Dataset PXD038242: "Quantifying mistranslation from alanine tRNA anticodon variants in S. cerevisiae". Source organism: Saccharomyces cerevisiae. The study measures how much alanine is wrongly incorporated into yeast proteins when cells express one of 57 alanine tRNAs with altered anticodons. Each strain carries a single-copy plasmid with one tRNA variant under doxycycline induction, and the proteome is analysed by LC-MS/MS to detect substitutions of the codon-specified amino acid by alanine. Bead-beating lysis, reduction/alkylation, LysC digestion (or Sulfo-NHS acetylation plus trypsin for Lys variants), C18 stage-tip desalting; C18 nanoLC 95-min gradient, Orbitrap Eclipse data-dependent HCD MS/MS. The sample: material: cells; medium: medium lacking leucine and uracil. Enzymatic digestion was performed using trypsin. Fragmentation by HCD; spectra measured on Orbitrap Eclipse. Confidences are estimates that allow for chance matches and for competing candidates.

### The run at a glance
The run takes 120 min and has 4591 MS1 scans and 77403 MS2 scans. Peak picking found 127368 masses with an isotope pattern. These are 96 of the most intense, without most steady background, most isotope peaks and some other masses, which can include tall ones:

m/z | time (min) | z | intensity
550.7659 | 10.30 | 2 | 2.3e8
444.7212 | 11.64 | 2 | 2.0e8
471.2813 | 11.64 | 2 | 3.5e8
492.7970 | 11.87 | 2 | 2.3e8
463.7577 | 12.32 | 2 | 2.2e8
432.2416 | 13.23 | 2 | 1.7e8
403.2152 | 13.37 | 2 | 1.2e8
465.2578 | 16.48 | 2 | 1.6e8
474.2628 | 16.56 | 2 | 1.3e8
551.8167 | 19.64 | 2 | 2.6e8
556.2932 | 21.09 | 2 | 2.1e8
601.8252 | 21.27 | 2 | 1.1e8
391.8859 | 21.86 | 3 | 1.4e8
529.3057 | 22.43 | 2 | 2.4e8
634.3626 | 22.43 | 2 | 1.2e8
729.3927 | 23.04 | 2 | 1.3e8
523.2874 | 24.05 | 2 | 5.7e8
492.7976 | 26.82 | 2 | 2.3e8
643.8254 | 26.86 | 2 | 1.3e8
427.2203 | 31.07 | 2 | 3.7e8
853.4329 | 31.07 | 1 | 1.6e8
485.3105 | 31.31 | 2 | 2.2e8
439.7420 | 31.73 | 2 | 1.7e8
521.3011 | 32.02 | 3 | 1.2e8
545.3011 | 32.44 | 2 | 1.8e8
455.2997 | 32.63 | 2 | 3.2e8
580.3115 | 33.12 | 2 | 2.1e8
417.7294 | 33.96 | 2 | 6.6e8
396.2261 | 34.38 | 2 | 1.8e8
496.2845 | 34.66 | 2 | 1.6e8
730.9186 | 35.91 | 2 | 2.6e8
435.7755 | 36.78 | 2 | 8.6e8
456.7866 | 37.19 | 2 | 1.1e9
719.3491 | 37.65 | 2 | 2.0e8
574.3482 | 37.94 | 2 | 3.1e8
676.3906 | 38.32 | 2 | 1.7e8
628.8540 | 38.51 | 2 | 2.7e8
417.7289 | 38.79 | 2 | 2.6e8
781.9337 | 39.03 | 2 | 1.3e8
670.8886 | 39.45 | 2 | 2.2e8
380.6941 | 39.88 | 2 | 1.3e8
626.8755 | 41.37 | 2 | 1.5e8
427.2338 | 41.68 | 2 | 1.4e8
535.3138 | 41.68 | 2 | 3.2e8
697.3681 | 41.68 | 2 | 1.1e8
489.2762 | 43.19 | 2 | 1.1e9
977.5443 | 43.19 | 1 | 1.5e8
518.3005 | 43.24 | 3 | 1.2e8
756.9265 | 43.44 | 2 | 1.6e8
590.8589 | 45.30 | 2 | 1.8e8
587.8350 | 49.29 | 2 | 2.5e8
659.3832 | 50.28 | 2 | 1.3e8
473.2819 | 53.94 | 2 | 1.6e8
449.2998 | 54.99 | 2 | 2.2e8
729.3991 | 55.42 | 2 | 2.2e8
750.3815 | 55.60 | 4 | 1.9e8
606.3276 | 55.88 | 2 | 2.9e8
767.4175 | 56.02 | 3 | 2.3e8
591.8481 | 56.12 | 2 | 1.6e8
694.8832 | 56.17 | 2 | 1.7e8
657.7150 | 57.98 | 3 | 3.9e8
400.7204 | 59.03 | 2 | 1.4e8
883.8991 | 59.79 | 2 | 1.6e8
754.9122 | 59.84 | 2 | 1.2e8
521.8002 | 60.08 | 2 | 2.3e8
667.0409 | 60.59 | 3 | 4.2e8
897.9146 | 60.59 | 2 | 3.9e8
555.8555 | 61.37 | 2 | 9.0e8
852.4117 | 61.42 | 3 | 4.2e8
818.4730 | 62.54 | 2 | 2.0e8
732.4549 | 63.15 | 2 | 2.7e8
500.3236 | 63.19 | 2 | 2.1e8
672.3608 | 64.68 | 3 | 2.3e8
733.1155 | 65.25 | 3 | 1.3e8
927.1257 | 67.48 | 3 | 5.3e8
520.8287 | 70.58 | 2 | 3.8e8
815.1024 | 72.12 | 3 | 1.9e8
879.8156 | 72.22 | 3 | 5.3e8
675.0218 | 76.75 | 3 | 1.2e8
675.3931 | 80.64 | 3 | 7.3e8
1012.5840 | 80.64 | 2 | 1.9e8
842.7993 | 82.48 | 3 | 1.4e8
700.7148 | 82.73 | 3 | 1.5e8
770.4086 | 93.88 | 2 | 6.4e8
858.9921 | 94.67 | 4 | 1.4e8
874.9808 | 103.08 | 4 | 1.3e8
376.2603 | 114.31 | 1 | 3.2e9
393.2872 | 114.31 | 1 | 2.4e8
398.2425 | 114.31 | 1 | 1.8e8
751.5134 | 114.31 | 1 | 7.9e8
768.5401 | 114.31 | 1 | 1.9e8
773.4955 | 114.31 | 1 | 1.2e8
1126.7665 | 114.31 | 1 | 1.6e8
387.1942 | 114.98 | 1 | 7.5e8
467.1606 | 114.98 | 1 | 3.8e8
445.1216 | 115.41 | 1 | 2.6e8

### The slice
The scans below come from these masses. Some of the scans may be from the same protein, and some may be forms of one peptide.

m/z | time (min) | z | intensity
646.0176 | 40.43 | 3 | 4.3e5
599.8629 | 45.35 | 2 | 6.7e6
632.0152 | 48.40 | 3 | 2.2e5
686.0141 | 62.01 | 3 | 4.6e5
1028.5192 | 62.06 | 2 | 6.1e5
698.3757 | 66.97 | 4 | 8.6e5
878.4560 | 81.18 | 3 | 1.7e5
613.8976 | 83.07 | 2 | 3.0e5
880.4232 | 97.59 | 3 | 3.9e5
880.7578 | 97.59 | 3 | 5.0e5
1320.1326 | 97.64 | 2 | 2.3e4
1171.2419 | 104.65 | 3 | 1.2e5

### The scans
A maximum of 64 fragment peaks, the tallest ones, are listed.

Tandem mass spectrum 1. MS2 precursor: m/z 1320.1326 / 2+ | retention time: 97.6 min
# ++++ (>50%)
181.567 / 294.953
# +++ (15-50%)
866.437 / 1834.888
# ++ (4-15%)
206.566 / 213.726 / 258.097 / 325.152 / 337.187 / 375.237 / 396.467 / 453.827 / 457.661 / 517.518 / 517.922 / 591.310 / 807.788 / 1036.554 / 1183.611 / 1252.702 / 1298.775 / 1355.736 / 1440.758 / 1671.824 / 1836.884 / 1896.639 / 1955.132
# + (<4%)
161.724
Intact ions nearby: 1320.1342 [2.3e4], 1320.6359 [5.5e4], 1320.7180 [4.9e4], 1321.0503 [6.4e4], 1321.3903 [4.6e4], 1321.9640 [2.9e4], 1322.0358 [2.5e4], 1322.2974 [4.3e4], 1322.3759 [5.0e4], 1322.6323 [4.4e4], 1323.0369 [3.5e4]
Assignments:
375.24	y(3) +SLR
591.31	y(5) +TD
866.44	y(8) +GAF
1036.55	y(10) +AV
1183.61	y(11) +F
1440.76	y(13) +SK[Acetyl]
1671.82	y(15) +C[Carbamidomethyl]A
1834.89	y(16) +Y
ID: DAYPTGSIYC[Carbamidomethyl]ASK[Acetyl]FAVGAFTDSLR
Confidence in the match: 90%

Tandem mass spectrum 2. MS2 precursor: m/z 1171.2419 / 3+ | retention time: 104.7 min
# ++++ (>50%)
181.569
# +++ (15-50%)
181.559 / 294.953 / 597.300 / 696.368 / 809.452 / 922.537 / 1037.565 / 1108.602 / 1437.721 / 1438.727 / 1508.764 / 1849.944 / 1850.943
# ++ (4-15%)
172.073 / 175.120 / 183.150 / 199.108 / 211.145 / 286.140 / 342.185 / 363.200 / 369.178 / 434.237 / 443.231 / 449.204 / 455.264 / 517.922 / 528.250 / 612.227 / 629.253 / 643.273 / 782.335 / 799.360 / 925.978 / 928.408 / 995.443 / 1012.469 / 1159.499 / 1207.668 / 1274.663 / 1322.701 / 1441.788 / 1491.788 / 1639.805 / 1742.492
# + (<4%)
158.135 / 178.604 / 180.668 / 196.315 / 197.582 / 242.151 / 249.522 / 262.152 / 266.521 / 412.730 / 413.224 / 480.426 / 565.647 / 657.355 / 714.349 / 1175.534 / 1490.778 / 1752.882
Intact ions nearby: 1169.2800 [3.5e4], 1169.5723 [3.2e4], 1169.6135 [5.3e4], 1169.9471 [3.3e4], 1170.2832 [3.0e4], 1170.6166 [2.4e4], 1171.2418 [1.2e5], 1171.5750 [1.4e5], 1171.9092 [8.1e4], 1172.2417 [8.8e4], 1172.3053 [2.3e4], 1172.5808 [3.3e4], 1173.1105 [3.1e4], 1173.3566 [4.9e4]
Assignments:
175.12	y(1) +R
262.15	y(2) +S
363.20	y(3) +T
434.24	y(4) +A
597.30	y(5) +Y
696.37	y(6) +V
809.45	y(7) +I
922.54	y(8) +L
1037.57	y(9) +D
1108.60	y(10) +A
1207.67	y(11) +V
1322.70	y(12) +D
1437.72	y(13) +D
1508.76	y(14) +A
1639.81	y(15) +M
1752.88	y(16) +L
1849.94	y(17) +P
172.07	b(2) +GN
629.25	b(6)
799.36	b(7) +K[Acetyl]
1012.47	b(9) +NV
1175.53	b(10) +Y
612.23	b(6)-NH3
782.34	b(7)-NH3
995.44	b(9)-NH3
183.15	internal-PL-CO
199.11	internal-TP
211.15	internal-PL
242.15	internal-AK[Acetyl]
286.14	internal-K[Acetyl]D
342.19	internal-PLM
413.22	internal-PLMA
443.23	internal-TPLM
449.20	internal-YK[Acetyl]D
455.26	internal-AK[Acetyl]NV
528.25	internal-PLMAD
643.27	internal-PLMADD
1438.73	y(13) isotope
1850.94	y(17) isotope
ID: GNEEQAK[Acetyl]NVYK[Acetyl]DTTPLMADDVADLIVYATSR
Confidence in the match: 90%

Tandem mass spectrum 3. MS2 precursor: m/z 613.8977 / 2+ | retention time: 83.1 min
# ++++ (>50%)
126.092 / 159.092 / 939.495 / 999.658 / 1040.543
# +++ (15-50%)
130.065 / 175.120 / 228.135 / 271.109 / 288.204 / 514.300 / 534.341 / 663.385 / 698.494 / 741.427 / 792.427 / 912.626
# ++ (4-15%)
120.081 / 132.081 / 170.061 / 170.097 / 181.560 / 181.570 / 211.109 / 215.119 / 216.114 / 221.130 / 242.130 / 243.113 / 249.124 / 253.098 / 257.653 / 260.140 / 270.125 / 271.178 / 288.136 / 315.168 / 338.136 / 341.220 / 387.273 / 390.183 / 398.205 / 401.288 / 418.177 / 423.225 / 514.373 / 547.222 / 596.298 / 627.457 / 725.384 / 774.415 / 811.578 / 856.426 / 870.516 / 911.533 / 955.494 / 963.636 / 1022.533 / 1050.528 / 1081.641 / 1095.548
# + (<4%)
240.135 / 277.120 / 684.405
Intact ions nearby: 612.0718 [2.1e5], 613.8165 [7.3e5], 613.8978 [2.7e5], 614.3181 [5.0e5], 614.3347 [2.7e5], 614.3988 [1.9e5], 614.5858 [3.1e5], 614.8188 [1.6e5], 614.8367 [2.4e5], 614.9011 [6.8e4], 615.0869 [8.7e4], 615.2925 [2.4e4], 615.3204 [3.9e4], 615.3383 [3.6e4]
Assignments:
175.12	y(1) +R
288.20	y(2) +L
401.29	y(3) +L
514.37	y(4) +L
627.46	y(5) +L
698.49	y(6) +A
811.58	y(7) +I
912.63	y(8) +T
999.66	y(9) +S
228.14	b(2) +GK[Acetyl]
315.17	b(3) +S
271.18	y(2)-NH3
211.11	b(2)-NH3
398.21	b(4)-H2O
126.09	Imm-K(ac)-NH3
ID: GK[Acetyl]STIALLLLR
Confidence in the match: 95%
Other contenders: [Acetyl]-GKSTIALLLLR (5%)
The site of the modification is ambiguous.
Probable co-eluting peptide: WTFEEFVLR [z=2] - b(2) 288.14, y(3) 387.27, y(4) 534.34, y(5) 663.39, y(6) 792.43, y(7) 939.50, y(8) 1040.54

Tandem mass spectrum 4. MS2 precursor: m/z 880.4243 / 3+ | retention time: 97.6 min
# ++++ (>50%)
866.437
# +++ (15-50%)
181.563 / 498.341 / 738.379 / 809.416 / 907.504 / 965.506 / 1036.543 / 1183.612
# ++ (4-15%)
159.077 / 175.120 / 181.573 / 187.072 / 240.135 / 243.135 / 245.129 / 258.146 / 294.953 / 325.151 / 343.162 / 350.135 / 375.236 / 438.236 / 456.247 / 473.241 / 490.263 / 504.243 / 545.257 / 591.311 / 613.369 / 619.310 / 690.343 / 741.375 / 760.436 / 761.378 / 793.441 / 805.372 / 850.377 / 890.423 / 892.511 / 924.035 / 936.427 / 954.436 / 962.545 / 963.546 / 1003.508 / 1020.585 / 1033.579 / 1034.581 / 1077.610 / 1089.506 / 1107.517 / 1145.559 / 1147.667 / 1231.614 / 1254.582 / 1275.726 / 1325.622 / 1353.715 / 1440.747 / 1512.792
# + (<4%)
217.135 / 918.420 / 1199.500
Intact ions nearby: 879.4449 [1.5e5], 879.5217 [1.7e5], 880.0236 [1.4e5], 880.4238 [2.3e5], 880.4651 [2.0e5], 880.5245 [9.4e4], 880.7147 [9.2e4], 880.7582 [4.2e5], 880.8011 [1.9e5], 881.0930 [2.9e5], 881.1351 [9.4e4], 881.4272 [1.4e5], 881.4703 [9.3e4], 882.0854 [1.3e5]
The same neutral mass as scan 1, at another charge and at about the same time. The peaks in common include scan 1's y(3), y(5), y(8), y(10), y(11) and y(13).
Assignments:
175.12	y(1) +R
375.24	y(3) +SL
490.26	y(4) +D
591.31	y(5) +T
738.38	y(6) +F
809.42	y(7) +A
866.44	y(8) +G
965.51	y(9) +V
1036.54	y(10) +A
1183.61	y(11) +F
1353.72	y(12) +K[Acetyl]
1440.75	y(13) +S
1145.56	y(21) 2+
187.07	b(2) +DA
350.14	b(3) +Y
805.37	b(8)
1199.50	b(11) +YC[Carbamidomethyl]A
473.24	y(4)-NH3
159.08	a(2)
240.14	internal-SK[Acetyl]-H2O
258.15	internal-SK[Acetyl]
343.16	internal-PTGS
456.25	internal-PTGSI
619.31	internal-PTGSIY
ID: DAYPTGSIYC[Carbamidomethyl]ASK[Acetyl]FAVGAFTDSLR
Confidence in the match: 99%

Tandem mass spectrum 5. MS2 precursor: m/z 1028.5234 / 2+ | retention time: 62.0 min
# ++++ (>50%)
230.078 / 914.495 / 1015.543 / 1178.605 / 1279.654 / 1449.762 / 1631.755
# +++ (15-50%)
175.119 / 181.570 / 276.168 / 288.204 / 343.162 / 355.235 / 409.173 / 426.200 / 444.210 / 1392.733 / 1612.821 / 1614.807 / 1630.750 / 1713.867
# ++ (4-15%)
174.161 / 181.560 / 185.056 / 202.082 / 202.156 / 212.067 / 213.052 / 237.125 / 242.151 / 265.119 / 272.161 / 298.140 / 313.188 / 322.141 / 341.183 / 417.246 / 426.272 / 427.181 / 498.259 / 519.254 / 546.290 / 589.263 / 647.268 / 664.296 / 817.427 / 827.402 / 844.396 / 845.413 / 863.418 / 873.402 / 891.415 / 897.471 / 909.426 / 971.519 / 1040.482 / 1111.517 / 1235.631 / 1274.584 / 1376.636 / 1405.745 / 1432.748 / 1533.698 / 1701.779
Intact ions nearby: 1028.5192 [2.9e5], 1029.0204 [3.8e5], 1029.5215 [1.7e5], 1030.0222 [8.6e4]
Assignments:
175.12	y(1) +R
288.20	y(2) +I
417.25	y(3) +E
546.29	y(4) +E
914.50	y(7) +PTK[Acetyl]
1015.54	y(8) +T
1178.61	y(9) +Y
1279.65	y(10) +T
1392.73	y(11) +L
1449.76	y(12) +G
1612.82	y(13) +Y
1713.87	y(14) +T
230.08	b(2) +DN
343.16	b(3) +I
444.21	b(4) +T
664.30	b(6) +YG
897.47	y(7)-NH3
212.07	b(2)-H2O
213.05	b(2)-NH3
426.20	b(4)-H2O
427.18	b(4)-NH3
589.26	b(5)-H2O
647.27	b(6)-NH3
202.08	a(2)
237.13	internal-TY-CO
265.12	internal-TY
272.16	internal-TK[Acetyl]
322.14	internal-TYG
498.26	internal-PTK[Acetyl]E
ID: DNITYGLTYTPTK[Acetyl]EEIR
Confidence in the match: 99%

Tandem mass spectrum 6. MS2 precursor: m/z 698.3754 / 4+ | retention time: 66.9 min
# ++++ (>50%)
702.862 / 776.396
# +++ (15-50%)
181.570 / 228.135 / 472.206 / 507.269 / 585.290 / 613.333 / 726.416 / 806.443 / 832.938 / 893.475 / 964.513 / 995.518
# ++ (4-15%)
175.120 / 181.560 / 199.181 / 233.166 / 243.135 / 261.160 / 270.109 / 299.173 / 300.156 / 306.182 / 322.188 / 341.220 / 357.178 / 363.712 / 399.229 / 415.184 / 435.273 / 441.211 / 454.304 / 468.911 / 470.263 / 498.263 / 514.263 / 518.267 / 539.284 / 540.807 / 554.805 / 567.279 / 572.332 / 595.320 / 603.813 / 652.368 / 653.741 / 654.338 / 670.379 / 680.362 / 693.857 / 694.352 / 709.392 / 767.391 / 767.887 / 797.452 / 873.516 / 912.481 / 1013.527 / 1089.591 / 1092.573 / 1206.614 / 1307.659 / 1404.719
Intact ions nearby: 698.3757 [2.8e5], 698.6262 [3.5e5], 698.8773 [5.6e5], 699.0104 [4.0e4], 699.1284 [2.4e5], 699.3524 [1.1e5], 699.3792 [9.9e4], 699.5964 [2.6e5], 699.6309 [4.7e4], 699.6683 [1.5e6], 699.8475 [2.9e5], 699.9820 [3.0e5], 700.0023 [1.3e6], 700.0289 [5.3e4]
Assignments:
175.12	y(1) +R
322.19	y(2) +F
435.27	y(3) +I
572.33	y(4) +H
709.39	y(5) +H
806.44	y(6) +P
893.48	y(7) +S
964.51	y(8) +A
1092.57	y(9) +Q
1206.61	y(10) +N
603.81	y(10) 2+
1307.66	y(11) +T
654.34	y(11) 2+
1404.72	y(12) +P
702.86	y(12) 2+
468.91	y(12) 3+
776.40	y(13) 2+ +F
832.94	y(14) 2+ +I
299.17	b(2) +K[Acetyl]Q
514.26	b(4) +NT
613.33	b(5) +V
726.42	b(6) +I
363.71	b(6) 2+
797.45	b(7) +A
399.23	b(7) 2+
912.48	b(8) +D
1013.53	b(9) +T
507.27	b(9) 2+
694.35	y(12)-NH3 2+
767.39	y(13)-H2O 2+
767.89	y(13)-NH3 2+
595.32	b(5)-H2O
995.52	b(9)-H2O
498.26	b(9)-H2O 2+
554.81	b(10)-H2O 2+
233.17	internal-IF-CO
261.16	internal-IF
300.16	internal-IAD
441.21	internal-PTNQ
ID: K[Acetyl]QNTVIADTLIFPTNQASPHHIFR
Confidence in the match: 65%
Other contenders: [Acetyl]-KQNTVIADTLIFPTNQASPHHIFR (30%)
The site of the modification is ambiguous.

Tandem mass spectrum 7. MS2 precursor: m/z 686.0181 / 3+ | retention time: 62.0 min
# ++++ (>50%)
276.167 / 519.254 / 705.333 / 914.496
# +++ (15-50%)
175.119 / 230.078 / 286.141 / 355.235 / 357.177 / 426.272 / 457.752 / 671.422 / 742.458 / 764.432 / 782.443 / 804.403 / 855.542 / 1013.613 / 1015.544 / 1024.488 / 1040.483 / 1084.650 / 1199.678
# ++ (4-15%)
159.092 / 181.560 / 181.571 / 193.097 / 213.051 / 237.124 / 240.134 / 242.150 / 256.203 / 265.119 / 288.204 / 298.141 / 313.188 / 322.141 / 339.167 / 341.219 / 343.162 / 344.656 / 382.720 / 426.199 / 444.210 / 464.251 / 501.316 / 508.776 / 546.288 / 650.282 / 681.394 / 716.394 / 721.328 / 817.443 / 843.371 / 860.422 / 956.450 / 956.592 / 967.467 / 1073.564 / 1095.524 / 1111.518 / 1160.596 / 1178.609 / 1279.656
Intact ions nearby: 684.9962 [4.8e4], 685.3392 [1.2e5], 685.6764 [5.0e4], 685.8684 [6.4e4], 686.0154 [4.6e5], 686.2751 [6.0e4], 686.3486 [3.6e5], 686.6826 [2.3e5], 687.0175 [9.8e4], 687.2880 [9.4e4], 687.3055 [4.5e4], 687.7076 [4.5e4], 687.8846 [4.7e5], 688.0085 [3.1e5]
The same neutral mass as scan 5, at another charge and at about the same time. The peaks in common include scan 5's b(4), y(1), y(2), y(4), y(7), y(8), y(9) and y(10).
Assignments:
175.12	y(1) +R
288.20	y(2) +I
546.29	y(4) +EE
716.39	y(5) +K[Acetyl]
817.44	y(6) +T
914.50	y(7) +P
457.75	y(7) 2+
1015.54	y(8) +T
1178.61	y(9) +Y
1279.66	y(10) +T
230.08	b(2) +DN
343.16	b(3) +I
444.21	b(4) +T
1160.60	y(9)-H2O
213.05	b(2)-NH3
426.20	b(4)-H2O
860.42	b(8)-H2O
322.14	internal-TYG
ID: DNITYGLTYTPTK[Acetyl]EEIR
Confidence in the match: 99%

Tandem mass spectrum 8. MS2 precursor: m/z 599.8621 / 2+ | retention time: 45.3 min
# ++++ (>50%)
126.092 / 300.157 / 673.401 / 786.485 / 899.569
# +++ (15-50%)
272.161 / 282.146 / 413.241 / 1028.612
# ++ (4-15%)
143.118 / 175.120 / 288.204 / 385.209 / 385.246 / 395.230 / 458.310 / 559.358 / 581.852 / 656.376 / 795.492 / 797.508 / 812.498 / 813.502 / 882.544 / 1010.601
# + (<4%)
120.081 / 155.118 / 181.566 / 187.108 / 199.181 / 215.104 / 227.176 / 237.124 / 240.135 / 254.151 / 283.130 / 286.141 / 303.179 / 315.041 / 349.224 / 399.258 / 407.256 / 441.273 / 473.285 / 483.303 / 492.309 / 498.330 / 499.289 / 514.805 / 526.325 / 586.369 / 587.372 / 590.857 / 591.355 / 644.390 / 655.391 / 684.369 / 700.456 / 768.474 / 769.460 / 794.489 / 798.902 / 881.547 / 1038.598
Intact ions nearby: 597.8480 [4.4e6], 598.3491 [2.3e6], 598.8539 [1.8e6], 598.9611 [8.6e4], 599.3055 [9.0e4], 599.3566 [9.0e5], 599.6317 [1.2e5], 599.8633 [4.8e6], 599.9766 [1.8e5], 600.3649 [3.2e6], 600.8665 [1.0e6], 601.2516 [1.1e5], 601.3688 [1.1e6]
Assignments:
175.12	y(1) +R
288.20	y(2) +I
458.31	y(3) +K[Acetyl]
559.36	y(4) +T
673.40	y(5) +N
786.49	y(6) +I
899.57	y(7) +L
1028.61	y(8) +E
514.81	y(8) 2+
300.16	b(2) +K[Acetyl]E
413.24	b(3) +L
526.33	b(4) +I
655.39	y(5)-H2O
656.38	y(5)-NH3
768.47	y(6)-H2O
769.46	y(6)-NH3
882.54	y(7)-NH3
1010.60	y(8)-H2O
282.15	b(2)-H2O
283.13	b(2)-NH3
395.23	b(3)-H2O
143.12	a(1)
272.16	a(2)
385.25	a(3)
498.33	a(4)
590.86	precursor-H2O 2+
591.36	precursor-NH3 2+
199.18	internal-LI-CO
227.18	internal-LI
499.29	internal-INTK[Acetyl]
126.09	Imm-K(ac)-NH3
ID: K[Acetyl]ELINTK[Acetyl]IR
Confidence in the match: 90%

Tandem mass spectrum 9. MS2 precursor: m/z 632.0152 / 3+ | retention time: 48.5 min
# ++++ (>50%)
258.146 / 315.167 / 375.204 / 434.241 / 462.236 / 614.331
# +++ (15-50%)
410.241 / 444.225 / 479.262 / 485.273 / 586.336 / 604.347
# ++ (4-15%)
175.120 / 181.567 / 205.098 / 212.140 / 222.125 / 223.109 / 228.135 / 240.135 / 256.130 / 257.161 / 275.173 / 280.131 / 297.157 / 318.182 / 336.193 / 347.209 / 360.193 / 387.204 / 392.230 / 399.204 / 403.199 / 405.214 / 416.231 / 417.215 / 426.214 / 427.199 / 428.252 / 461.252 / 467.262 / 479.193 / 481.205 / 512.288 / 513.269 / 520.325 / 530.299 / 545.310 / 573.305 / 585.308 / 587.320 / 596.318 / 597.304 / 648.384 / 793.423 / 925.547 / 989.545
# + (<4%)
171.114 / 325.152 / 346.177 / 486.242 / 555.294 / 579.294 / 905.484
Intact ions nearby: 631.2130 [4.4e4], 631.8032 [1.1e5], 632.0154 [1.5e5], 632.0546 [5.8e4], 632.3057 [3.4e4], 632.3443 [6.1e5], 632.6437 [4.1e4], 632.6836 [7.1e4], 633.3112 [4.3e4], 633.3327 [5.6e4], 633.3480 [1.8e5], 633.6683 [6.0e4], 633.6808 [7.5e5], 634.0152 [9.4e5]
Assignments:
175.12	y(1) +R
793.42	y(7)
989.55	y(9) +PV
520.33	b(5)
648.38	b(6) +Q
905.48	b(8) +QE
925.55	y(9)-CH4SO
ID: HIGIVQQEPVLM[Oxidation]SGTIR
Confidence in the match: 50%
Other contenders: something else (50%)

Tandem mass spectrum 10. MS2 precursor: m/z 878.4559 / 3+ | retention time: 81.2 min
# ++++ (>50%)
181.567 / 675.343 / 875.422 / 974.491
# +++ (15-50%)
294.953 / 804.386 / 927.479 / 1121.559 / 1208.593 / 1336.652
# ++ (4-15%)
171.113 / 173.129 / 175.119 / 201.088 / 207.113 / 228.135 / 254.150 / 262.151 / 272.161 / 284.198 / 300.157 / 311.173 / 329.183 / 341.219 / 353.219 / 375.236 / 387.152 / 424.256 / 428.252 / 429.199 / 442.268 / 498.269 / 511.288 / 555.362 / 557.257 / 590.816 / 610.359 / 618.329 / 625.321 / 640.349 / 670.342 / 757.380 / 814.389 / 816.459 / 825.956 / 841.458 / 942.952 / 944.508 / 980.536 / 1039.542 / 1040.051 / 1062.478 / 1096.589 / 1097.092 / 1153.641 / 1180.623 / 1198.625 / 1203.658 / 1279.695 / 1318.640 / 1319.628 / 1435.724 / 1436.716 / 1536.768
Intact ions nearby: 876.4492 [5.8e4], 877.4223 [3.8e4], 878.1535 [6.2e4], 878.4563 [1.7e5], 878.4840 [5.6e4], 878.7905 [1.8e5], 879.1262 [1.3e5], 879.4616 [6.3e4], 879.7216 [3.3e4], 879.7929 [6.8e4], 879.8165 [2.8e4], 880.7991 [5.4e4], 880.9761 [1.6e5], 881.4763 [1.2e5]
Assignments:
175.12	y(1) +R
262.15	y(2) +S
375.24	y(3) +L
675.34	y(6) +GNE
804.39	y(7) +E
875.42	y(8) +A
974.49	y(9) +V
1121.56	y(10) +F
1208.59	y(11) +S
1336.65	y(12) +Q
1435.72	y(13) +V
1536.77	y(14) +T
171.11	b(2) +VA
300.16	b(3) +E
429.20	b(4) +E
557.26	b(5) +Q
670.34	b(6) +L
757.38	b(7) +S
814.39	b(8) +G
927.48	b(9) +I
1198.63	b(11) +K[Acetyl]T
1318.64	y(12)-H2O
1319.63	y(12)-NH3
1180.62	b(11)-H2O
590.82	b(11)-H2O 2+
1279.70	b(12)-H2O
640.35	b(12)-H2O 2+
272.16	a(3)
201.09	internal-AE
228.14	internal-VQ
284.20	internal-IK[Acetyl]
311.17	internal-QLS-H2O
329.18	internal-QLS
341.22	internal-GIK[Acetyl]
387.15	internal-EEQ
428.25	internal-SGIK[Acetyl]
442.27	internal-GIK[Acetyl]T
1436.72	y(13) isotope
ID: VAEEQLSGIK[Acetyl]TVQSFVAEGNELSR
Confidence in the match: 99%

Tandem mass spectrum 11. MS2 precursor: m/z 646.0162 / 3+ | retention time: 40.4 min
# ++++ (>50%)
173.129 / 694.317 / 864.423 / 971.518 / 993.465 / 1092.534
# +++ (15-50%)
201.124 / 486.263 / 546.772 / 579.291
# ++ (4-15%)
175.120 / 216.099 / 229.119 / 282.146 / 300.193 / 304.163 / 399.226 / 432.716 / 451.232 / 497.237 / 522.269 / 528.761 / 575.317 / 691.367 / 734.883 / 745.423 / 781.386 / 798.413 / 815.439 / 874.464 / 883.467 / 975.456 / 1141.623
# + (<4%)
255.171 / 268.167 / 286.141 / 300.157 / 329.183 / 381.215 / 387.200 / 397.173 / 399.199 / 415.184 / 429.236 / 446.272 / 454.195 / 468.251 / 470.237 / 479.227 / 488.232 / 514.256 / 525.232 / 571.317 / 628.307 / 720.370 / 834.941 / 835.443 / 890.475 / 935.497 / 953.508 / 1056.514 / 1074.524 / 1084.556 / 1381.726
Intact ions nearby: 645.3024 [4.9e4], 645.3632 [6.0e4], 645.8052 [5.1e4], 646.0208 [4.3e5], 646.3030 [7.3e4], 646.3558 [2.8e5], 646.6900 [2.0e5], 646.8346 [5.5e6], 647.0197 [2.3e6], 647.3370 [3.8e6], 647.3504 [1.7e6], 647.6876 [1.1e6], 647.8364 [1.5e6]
Assignments:
175.12	y(1) +R
387.20	y(3) +PD
720.37	y(5) +YK[Acetyl]
890.48	y(6) +K[Acetyl]
1084.56	y(8) +GH
1381.73	y(11) +PTV
691.37	y(11) 2+
734.88	y(12) 2+ +S
834.94	y(14) 2+ +SI
883.47	y(15) 2+ +P
268.17	b(2) +K[Acetyl]P
874.46	y(15)-H2O 2+
815.44	b(14)-NH3 2+
835.44	y(14) 2+ isotope
ID: K[Acetyl]PSISPTVGHK[Acetyl]YK[Acetyl]PDR
Confidence in the match: 40%
Other contenders: something else (60%)

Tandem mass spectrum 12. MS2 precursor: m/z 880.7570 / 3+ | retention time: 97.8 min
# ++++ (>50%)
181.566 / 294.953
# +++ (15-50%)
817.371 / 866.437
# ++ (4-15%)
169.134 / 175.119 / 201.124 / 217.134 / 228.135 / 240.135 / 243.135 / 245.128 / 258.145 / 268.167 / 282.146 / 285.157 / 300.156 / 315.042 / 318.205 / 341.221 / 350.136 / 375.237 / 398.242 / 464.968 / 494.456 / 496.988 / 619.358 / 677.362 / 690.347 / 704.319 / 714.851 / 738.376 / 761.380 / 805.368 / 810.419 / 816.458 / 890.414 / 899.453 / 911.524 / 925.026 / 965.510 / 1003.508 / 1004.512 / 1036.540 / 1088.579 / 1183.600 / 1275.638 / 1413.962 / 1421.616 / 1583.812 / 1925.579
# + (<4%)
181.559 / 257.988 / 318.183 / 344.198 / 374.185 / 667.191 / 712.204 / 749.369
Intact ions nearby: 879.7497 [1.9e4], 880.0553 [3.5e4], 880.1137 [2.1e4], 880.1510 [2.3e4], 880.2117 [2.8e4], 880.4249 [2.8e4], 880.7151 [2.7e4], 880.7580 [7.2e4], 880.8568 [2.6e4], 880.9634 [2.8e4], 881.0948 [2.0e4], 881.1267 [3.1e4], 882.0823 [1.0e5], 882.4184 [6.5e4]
Assignments:
175.12	y(1) +R
375.24	y(3) +SL
738.38	y(6) +FTD
866.44	y(8) +GA
965.51	y(9) +V
1036.54	y(10) +A
1183.60	y(11) +F
677.36	y(12) 2+ +K[Acetyl]
350.14	b(3) +DAY
805.37	b(8)
ID: DAYPTGSIYC[Carbamidomethyl]ASK[Acetyl]FAVGAFTDSLR picked at isotope +1
Confidence in the match: 90%

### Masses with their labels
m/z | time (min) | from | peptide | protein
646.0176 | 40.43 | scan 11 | K[Acetyl]PSISPTVGHK[Acetyl]YK[Acetyl]PDR (only a guess) | MDL2, if the peptide is right
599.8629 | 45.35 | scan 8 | K[Acetyl]ELINTK[Acetyl]IR | YMR226C
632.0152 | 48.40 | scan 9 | HIGIVQQEPVLM[Oxidation]SGTIR (uncertain) | MDL2, if the peptide is right
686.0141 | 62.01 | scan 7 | DNITYGLTYTPTK[Acetyl]EEIR | MDL2
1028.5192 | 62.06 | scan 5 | DNITYGLTYTPTK[Acetyl]EEIR | MDL2
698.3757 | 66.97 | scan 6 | K[Acetyl]QNTVIADTLIFPTNQASPHHIFR (site uncertain) | YMR226C
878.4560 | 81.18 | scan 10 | VAEEQLSGIK[Acetyl]TVQSFVAEGNELSR | MDL2
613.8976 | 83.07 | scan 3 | GK[Acetyl]STIALLLLR (site uncertain) | MDL2
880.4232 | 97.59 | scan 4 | DAYPTGSIYC[Carbamidomethyl]ASK[Acetyl]FAVGAFTDSLR | YMR226C
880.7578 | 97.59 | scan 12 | DAYPTGSIYC[Carbamidomethyl]ASK[Acetyl]FAVGAFTDSLR picked at isotope +1 | YMR226C
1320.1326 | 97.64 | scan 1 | DAYPTGSIYC[Carbamidomethyl]ASK[Acetyl]FAVGAFTDSLR | YMR226C
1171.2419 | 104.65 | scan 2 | GNEEQAK[Acetyl]NVYK[Acetyl]DTTPLMADDVADLIVYATSR | YMR226C

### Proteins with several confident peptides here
- Scans 1, 2, 4, 6, 8 and 12: 4 peptides of NADP-dependent 3-hydroxy acid dehydrogenase (YMR226C, Q05016). These scans cover residues 160-192 and 212-266 of its 267 residues.
- Scans 3, 5, 7 and 10: 3 peptides of ATP-dependent permease MDL2, mitochondrial (MDL2, P33311). These scans cover residues 309-332, 486-496 and 540-556 of its 773 residues. Scans 9 and 11 may belong here too.